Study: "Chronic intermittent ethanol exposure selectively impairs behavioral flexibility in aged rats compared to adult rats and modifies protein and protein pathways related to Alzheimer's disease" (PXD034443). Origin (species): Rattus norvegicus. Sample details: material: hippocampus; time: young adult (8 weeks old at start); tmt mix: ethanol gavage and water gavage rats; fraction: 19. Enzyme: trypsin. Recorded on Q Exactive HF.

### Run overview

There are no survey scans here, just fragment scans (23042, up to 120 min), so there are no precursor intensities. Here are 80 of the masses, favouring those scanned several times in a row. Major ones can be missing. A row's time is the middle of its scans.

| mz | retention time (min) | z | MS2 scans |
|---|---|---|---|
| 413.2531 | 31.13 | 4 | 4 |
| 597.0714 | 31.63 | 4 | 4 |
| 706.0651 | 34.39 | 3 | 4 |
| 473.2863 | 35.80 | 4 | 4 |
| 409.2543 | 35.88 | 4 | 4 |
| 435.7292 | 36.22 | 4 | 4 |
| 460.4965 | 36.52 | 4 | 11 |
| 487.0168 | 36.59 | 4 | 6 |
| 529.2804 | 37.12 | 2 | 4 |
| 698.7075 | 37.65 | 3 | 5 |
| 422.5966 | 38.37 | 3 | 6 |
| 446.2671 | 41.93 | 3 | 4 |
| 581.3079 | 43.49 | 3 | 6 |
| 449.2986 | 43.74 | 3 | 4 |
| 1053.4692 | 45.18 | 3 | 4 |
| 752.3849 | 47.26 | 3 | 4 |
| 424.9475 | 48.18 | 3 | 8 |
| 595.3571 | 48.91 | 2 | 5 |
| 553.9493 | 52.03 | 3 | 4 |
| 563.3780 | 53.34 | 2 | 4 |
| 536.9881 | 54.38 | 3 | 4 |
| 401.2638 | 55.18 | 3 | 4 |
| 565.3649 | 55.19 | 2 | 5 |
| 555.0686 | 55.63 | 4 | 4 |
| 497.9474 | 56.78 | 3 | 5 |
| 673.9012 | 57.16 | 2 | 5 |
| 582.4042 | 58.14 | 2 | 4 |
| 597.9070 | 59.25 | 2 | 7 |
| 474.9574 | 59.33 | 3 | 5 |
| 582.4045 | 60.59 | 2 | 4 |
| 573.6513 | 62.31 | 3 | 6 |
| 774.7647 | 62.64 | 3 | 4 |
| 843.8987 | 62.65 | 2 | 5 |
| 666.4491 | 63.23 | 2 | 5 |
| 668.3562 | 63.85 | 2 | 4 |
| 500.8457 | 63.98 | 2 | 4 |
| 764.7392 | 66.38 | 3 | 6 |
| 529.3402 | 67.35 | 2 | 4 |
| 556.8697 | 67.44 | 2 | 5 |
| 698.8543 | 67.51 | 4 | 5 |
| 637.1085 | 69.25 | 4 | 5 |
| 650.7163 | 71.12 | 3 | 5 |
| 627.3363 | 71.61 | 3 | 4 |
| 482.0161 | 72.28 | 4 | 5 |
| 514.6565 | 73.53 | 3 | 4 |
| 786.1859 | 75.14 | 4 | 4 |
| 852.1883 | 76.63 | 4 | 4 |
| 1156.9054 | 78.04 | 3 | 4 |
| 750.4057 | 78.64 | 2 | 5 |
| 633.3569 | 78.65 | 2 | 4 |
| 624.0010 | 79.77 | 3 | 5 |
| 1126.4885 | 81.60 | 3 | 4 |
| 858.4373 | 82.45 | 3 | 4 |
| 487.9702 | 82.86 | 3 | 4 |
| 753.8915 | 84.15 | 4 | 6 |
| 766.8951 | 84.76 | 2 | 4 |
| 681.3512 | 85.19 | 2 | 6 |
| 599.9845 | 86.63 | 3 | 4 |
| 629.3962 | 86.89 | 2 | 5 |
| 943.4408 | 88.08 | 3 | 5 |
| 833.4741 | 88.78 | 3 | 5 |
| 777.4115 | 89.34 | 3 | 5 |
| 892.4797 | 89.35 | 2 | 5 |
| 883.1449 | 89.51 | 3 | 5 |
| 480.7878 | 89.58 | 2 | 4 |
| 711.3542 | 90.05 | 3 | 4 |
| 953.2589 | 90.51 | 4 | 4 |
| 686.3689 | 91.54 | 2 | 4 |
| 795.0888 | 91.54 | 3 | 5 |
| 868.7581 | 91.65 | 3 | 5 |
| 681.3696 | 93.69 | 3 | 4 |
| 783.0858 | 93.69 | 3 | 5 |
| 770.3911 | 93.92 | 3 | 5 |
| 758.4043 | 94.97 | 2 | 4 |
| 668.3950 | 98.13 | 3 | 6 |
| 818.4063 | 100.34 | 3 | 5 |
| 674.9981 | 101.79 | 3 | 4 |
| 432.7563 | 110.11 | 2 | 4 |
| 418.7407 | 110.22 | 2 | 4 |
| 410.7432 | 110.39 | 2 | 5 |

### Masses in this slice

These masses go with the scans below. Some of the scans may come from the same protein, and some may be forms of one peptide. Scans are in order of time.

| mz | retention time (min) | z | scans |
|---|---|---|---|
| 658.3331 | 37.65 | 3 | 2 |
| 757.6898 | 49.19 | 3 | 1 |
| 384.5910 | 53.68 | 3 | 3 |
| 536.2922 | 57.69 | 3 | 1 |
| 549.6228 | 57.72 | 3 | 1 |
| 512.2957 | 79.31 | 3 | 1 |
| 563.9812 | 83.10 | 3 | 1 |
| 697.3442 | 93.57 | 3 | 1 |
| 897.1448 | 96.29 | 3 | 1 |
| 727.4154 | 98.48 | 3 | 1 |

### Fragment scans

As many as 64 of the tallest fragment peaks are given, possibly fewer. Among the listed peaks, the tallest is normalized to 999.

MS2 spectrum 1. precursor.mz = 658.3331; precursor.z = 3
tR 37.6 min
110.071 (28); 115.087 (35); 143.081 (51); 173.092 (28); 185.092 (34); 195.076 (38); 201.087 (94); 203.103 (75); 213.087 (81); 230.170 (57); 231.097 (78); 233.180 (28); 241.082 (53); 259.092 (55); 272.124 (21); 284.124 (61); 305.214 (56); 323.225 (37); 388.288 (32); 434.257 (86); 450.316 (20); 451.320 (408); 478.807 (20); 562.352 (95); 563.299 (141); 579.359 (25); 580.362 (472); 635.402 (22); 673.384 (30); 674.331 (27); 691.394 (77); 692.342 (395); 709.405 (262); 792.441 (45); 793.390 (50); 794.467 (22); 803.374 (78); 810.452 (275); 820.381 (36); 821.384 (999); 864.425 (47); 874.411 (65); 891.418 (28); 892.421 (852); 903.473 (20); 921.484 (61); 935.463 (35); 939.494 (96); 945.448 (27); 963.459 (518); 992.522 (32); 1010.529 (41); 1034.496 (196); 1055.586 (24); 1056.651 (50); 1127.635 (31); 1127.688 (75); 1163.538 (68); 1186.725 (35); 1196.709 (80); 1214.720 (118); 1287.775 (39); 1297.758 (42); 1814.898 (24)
Leading candidate: [TMTpro]-EEEEAAAETEEK[TMTpro]
Assignment confidence: firm
Fragment annotation: 451.320 (y1), 580.362 (y2), 709.405 (y3), 810.452 (y4), 939.494 (y5), 1010.529 (y6), 434.257 (b1), 563.299 (b2), 692.342 (b3), 821.384 (b4), 892.421 (b5), 963.459 (b6), 1034.496 (b7), 1163.538 (b8), 562.352 (y2-H2O), 691.394 (y3-H2O), 792.441 (y4-H2O), 921.484 (y5-H2O), 992.522 (y6-H2O), 674.331 (b3-H2O), 803.374 (b4-H2O), 874.411 (b5-H2O), 945.448 (b6-H2O), 793.390 (a4), 864.425 (a5), 935.463 (a6), 115.087 (int AA-CO), 143.081 (int AA), 173.092 (int EA-CO), 201.087 (int EA), 203.103 (int ET-CO), 213.087 (int ET-H2O), 231.097 (int ET), 241.082 (int EE-H2O), 259.092 (int EE), 272.124 (int EAA), 305.214 (cleaved tag)

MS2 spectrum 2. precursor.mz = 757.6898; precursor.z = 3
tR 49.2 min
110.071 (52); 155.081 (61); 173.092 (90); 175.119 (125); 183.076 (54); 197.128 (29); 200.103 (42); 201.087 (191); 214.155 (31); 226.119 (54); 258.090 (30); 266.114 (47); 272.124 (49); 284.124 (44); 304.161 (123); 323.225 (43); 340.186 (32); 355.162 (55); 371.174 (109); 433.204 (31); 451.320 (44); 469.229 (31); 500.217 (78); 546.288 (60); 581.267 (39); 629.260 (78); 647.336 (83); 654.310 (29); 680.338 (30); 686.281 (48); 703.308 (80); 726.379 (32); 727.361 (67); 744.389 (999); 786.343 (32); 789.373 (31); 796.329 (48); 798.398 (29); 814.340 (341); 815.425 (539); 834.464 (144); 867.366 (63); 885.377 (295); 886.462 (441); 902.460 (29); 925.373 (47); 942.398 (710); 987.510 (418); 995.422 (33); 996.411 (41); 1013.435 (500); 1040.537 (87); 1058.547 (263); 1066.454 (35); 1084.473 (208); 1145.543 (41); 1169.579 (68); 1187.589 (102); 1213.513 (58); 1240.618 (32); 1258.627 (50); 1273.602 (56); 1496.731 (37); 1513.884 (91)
Leading candidate: C[Carbamidomethyl]PLEEGQAGAAEATAAPTLEER
Assignment confidence: firm
Fragment annotation: 175.119 (y1), 304.161 (y2), 433.204 (y3), 546.288 (y4), 647.336 (y5), 744.389 (y6), 815.425 (y7), 886.462 (y8), 987.510 (y9), 1058.547 (y10), 1187.589 (y11), 1258.627 (y12), 258.090 (b2), 371.174 (b3), 500.217 (b4), 629.260 (b5), 686.281 (b6), 814.340 (b7), 885.377 (b8), 942.398 (b9), 1013.435 (b10), 1084.473 (b11), 1213.513 (b12), 726.379 (y6-H2O), 727.361 (y6-NH3), 798.398 (y7-NH3), 1040.537 (y10-H2O), 1169.579 (y11-H2O), 1240.618 (y12-H2O), 796.329 (b7-H2O), 867.366 (b8-H2O), 925.373 (b9-NH3), 995.422 (b10-H2O), 996.411 (b10-NH3), 1066.454 (b11-H2O), 786.343 (a7), 155.081 (int AT-H2O), 173.092 (int AT), 183.076 (int AE-H2O), 200.103 (int QA), 201.087 (int AE), 272.124 (int AAE), 340.186 (int PLE), 469.229 (int PLEE), 654.310 (int PLEEGQ)

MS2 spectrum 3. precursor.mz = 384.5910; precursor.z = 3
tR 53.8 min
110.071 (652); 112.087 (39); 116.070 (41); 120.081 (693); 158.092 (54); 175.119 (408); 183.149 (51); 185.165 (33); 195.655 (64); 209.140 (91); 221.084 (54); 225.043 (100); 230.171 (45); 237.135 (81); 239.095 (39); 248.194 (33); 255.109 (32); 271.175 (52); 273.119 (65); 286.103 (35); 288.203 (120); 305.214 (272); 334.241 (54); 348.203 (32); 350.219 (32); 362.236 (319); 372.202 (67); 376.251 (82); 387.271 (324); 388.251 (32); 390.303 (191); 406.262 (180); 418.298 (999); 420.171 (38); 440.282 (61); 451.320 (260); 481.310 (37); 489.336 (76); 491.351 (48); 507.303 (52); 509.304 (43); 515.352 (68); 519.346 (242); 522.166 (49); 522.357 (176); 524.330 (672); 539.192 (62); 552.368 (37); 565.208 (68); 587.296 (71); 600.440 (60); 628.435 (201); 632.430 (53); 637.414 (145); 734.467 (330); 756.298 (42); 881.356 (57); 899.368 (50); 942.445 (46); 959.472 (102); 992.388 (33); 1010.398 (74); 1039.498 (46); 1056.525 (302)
Leading candidate: [TMTpro]-IPLHVLR
Assignment confidence: firm
Fragment annotation: 175.119 (y1), 288.203 (y2), 387.271 (y3), 524.330 (y4), 637.414 (y5), 734.467 (y6), 418.298 (b1), 515.352 (b2), 628.435 (b3), 158.092 (y1-NH3), 271.175 (y2-NH3), 507.303 (y4-NH3), 390.303 (a1), 600.440 (a3), 209.140 (int HV-CO), 237.135 (int HV), 348.203 (int PLH), 350.219 (int LHV), 110.071 (immonium H), 112.087 (immonium R-NH3), 305.214 (cleaved tag)

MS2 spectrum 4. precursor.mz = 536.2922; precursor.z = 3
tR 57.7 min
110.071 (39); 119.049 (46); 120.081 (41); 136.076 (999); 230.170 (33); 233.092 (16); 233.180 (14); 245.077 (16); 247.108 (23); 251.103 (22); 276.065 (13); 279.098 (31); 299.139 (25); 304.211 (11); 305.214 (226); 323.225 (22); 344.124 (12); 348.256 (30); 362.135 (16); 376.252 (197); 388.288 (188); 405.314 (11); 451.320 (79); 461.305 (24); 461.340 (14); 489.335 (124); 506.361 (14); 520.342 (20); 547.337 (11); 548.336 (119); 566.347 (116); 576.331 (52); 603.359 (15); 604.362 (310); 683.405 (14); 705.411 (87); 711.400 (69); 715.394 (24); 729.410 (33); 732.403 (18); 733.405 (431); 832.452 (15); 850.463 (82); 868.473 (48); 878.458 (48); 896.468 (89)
Leading candidate: [TMTpro]-ALDEYYD[Dehydrated]K[TMTpro]
Assignment confidence: tentative
Other possibilities: [TMTpro]-ALDE[Dehydrated]YYDK[TMTpro] [speculative]
Same sequence; the site is what is uncertain.
Fragment annotation under the best match: 451.320 (y1), 548.336 (y2), 711.400 (y3), 376.252 (b1), 489.335 (b2), 604.362 (b3), 733.405 (b4), 896.468 (b5), 715.394 (b4-H2O), 878.458 (b5-H2O), 348.256 (a1), 461.340 (a2), 705.411 (a4), 868.473 (a5), 245.077 (int DE), 136.076 (immonium Y), 305.214 (cleaved tag)

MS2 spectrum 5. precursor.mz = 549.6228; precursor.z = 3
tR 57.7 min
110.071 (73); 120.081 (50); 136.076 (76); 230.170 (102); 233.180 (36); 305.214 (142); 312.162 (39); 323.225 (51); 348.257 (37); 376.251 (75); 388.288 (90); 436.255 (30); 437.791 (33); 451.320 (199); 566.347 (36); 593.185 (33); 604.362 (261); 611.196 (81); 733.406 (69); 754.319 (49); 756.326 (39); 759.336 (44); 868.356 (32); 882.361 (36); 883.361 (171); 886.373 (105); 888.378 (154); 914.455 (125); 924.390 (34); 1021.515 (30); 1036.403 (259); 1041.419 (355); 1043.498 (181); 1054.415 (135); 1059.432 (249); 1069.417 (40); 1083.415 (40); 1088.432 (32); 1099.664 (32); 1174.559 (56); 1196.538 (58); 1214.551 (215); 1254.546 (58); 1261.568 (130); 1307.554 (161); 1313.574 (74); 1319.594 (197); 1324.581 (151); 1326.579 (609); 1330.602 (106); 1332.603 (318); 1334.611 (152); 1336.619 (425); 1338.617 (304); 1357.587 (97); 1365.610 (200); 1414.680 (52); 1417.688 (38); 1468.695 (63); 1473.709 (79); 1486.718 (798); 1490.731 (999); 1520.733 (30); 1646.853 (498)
Leading candidate: no confident match

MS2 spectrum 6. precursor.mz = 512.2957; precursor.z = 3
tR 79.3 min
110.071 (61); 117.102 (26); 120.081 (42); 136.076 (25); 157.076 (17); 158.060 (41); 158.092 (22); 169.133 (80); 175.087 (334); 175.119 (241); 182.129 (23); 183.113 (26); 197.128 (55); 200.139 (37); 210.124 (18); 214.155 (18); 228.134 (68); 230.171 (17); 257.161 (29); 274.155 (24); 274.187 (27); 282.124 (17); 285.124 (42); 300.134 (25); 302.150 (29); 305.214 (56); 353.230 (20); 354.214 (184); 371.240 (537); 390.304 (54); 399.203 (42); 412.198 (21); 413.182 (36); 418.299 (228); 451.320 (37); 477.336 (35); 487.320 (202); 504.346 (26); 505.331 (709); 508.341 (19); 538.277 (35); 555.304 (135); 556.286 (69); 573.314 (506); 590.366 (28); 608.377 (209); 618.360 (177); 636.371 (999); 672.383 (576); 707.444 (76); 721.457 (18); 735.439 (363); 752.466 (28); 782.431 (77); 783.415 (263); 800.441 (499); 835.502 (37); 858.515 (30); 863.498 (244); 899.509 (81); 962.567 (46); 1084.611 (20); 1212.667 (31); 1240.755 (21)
Leading candidate: [TMTpro]-LSMVQVW[Oxidation]PVR
Assignment confidence: good
Fragment annotation: 175.119 (y1), 274.187 (y2), 371.240 (y3), 573.314 (y4), 672.383 (y5), 800.441 (y6), 899.509 (y7), 418.299 (b1), 505.331 (b2), 636.371 (b3), 735.439 (b4), 863.498 (b5), 962.567 (b6), 158.092 (y1-NH3), 257.161 (y2-NH3), 353.230 (y3-H2O), 354.214 (y3-NH3), 555.304 (y4-H2O), 556.286 (y4-NH3), 783.415 (y6-NH3), 487.320 (b2-H2O), 618.360 (b3-H2O), 390.304 (a1), 477.336 (a2), 608.377 (a3), 707.444 (a4), 835.502 (a5), 169.133 (int PV-CO), 197.128 (int PV), 200.139 (int VQ-CO), 228.134 (int VQ), 274.155 (int VW[Oxidation]-CO), 300.134 (int W[Oxidation]P), 302.150 (int VW[Oxidation]), 399.203 (int VW[Oxidation]P), 305.214 (cleaved tag)

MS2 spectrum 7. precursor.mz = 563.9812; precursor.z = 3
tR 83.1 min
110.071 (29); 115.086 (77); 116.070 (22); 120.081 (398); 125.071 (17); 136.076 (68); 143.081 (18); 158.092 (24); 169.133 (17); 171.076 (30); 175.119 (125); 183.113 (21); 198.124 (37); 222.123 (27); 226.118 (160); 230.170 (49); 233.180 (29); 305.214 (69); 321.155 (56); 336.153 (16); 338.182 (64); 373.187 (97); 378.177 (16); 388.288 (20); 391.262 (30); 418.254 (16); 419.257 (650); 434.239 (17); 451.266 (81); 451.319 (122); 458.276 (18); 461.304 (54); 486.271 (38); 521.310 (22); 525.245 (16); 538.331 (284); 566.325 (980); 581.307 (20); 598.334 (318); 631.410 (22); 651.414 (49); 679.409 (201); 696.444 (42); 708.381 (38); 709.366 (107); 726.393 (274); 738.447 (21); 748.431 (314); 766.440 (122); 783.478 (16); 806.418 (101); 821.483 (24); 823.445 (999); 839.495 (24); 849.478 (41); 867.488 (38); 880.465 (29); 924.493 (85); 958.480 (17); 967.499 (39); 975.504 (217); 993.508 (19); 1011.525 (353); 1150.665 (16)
Leading candidate: [TMTpro]-NFLSTPQFLYR
Assignment confidence: firm
Fragment annotation: 175.119 (y1), 338.182 (y2), 451.266 (y3), 598.334 (y4), 726.393 (y5), 823.445 (y6), 924.493 (y7), 1011.525 (y8), 419.257 (b1), 566.325 (b2), 679.409 (b3), 766.440 (b4), 867.488 (b5), 158.092 (y1-NH3), 321.155 (y2-NH3), 434.239 (y3-NH3), 581.307 (y4-NH3), 709.366 (y5-NH3), 806.418 (y6-NH3), 993.508 (y8-H2O), 748.431 (b4-H2O), 849.478 (b5-H2O), 391.262 (a1), 538.331 (a2), 651.414 (a3), 738.447 (a4), 839.495 (a5), 198.124 (int PQ-CO), 226.118 (int PQ), 373.187 (int PQF), 486.271 (int PQFL), 120.081 (immonium F), 136.076 (immonium Y), 305.214 (cleaved tag)

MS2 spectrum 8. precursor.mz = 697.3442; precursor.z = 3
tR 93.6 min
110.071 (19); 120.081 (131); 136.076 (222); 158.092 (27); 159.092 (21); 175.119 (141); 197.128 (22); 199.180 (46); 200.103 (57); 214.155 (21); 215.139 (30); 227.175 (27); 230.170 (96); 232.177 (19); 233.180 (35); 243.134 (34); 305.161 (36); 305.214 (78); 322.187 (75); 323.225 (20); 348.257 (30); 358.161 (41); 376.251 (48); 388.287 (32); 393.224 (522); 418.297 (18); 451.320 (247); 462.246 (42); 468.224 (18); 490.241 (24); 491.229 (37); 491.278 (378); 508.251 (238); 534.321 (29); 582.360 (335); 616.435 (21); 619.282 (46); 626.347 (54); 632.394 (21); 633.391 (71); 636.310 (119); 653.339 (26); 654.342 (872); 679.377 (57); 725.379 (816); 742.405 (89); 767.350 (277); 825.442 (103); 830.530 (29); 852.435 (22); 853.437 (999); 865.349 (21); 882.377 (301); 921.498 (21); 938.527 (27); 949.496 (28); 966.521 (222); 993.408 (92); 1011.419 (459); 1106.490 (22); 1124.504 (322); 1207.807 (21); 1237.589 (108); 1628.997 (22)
Leading candidate: [TMTpro]-ADYAQLLEDMQN[Deamidated]AFR
Assignment confidence: firm
Fragment annotation: 175.119 (y1), 322.187 (y2), 393.224 (y3), 508.251 (y4), 636.310 (y5), 767.350 (y6), 882.377 (y7), 1011.419 (y8), 1124.504 (y9), 1237.589 (y10), 376.251 (b1), 491.278 (b2), 654.342 (b3), 725.379 (b4), 853.437 (b5), 966.521 (b6), 158.092 (y1-NH3), 305.161 (y2-NH3), 490.241 (y4-H2O), 491.229 (y4-NH3), 619.282 (y5-NH3), 865.349 (y7-NH3), 993.408 (y8-H2O), 1106.490 (y9-H2O), 949.496 (b6-NH3), 348.257 (a1), 626.347 (a3), 825.442 (a5), 938.527 (a6), 199.180 (int LL-CO), 200.103 (int AQ), 215.139 (int LE-CO), 227.175 (int LL), 243.134 (int LE), 358.161 (int LED), 120.081 (immonium F), 136.076 (immonium Y), 305.214 (cleaved tag)

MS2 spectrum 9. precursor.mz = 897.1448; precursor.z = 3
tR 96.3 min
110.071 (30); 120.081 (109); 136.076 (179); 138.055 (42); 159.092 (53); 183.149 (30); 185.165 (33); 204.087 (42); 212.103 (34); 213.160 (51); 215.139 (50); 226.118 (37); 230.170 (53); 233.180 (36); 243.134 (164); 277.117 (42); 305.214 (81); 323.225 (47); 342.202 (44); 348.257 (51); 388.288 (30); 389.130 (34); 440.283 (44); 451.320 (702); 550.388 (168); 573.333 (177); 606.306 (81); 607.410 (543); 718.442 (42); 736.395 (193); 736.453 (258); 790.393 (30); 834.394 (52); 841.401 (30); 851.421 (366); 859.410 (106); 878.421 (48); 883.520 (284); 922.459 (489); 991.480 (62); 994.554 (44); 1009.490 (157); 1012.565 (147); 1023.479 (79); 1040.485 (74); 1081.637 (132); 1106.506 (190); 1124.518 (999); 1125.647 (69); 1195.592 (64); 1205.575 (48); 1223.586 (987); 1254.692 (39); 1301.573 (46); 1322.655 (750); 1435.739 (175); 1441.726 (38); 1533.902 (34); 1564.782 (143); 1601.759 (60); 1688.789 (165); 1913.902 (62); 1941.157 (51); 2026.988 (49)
Leading candidate: [TMTpro]-PGNYDASDVVLELEFEGVK[TMTpro]
Assignment confidence: firm
Fragment annotation: 451.320 (y1), 550.388 (y2), 607.410 (y3), 736.453 (y4), 883.520 (y5), 1012.565 (y6), 1125.647 (y7), 1254.692 (y8), 573.333 (b3), 736.395 (b4), 851.421 (b5), 922.459 (b6), 1009.490 (b7), 1124.518 (b8), 1223.586 (b9), 1322.655 (b10), 1435.739 (b11), 1564.782 (b12), 718.442 (y4-H2O), 994.554 (y6-H2O), 834.394 (b5-NH3), 991.480 (b7-H2O), 1106.506 (b8-H2O), 1205.575 (b9-H2O), 1195.592 (a9), 185.165 (int VL-CO), 213.160 (int VL), 215.139 (int LE-CO), 243.134 (int LE), 277.117 (int EF), 342.202 (int VLE), 389.130 (int DASD), 120.081 (immonium F), 136.076 (immonium Y), 305.214 (cleaved tag)

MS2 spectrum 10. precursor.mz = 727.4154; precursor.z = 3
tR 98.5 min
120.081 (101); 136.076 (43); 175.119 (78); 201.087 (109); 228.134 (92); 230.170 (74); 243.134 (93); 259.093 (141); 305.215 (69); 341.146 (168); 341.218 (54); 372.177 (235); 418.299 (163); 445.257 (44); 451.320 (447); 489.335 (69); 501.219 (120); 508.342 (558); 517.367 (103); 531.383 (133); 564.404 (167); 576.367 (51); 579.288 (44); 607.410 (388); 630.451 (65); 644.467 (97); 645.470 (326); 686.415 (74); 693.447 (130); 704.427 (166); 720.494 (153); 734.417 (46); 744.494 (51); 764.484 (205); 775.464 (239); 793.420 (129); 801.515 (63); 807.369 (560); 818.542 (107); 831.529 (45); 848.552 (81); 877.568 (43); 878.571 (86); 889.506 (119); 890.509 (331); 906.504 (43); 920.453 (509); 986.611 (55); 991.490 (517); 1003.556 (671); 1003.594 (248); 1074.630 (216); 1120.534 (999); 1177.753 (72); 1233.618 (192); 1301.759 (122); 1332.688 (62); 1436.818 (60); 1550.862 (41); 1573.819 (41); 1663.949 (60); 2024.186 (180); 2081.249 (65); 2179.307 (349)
Leading candidate: [TMTpro]-EEEDLAEIVQLVGK[TMTpro]
Assignment confidence: firm
Fragment annotation: 451.320 (y1), 508.342 (y2), 607.410 (y3), 720.494 (y4), 848.552 (y5), 807.369 (b4), 920.453 (b5), 991.490 (b6), 1120.534 (b7), 1233.618 (b8), 1332.688 (b9), 1573.819 (b11), 831.529 (y5-NH3), 201.087 (int AE), 228.134 (int VQ), 243.134 (int EI), 259.093 (int EE), 341.218 (int IVQ), 305.215 (cleaved tag)

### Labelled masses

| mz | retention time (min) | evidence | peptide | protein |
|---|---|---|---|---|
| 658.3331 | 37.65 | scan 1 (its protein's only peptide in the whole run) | [TMTpro]-EEEEAAAETEEK[TMTpro] | Flii (rests on one peptide) |
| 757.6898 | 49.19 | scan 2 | C[Carbamidomethyl]PLEEGQAGAAEATAAPTLEER | Gpsm1 |
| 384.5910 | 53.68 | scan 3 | [TMTpro]-IPLHVLR | Rasa3 |
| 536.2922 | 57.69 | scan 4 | [TMTpro]-ALDEYYD[Dehydrated]K[TMTpro] (uncertain) | Atp6v1a, if the peptide is right |
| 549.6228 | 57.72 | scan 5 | unknown | - |
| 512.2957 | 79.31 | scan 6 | [TMTpro]-LSMVQVW[Oxidation]PVR | Atp6v1a |
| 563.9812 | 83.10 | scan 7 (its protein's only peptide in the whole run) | [TMTpro]-NFLSTPQFLYR | Derlin (A0ABK0LU34) (rests on one peptide) |
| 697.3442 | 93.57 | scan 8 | [TMTpro]-ADYAQLLEDMQN[Deamidated]AFR | Atp6v1a |
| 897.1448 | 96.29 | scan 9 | [TMTpro]-PGNYDASDVVLELEFEGVK[TMTpro] | Atp6v1a |
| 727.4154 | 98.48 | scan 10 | [TMTpro]-EEEDLAEIVQLVGK[TMTpro] | Atp6v1a |

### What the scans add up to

- Scans 6, 8, 9 and 10: 4 peptides of V-type proton ATPase catalytic subunit A (Atp6v1a, A0A1W2Q641). These scans cover residues 228-246, 249-258, 531-544 and 645-659 of its 663 residues. Scan 4 may belong here too.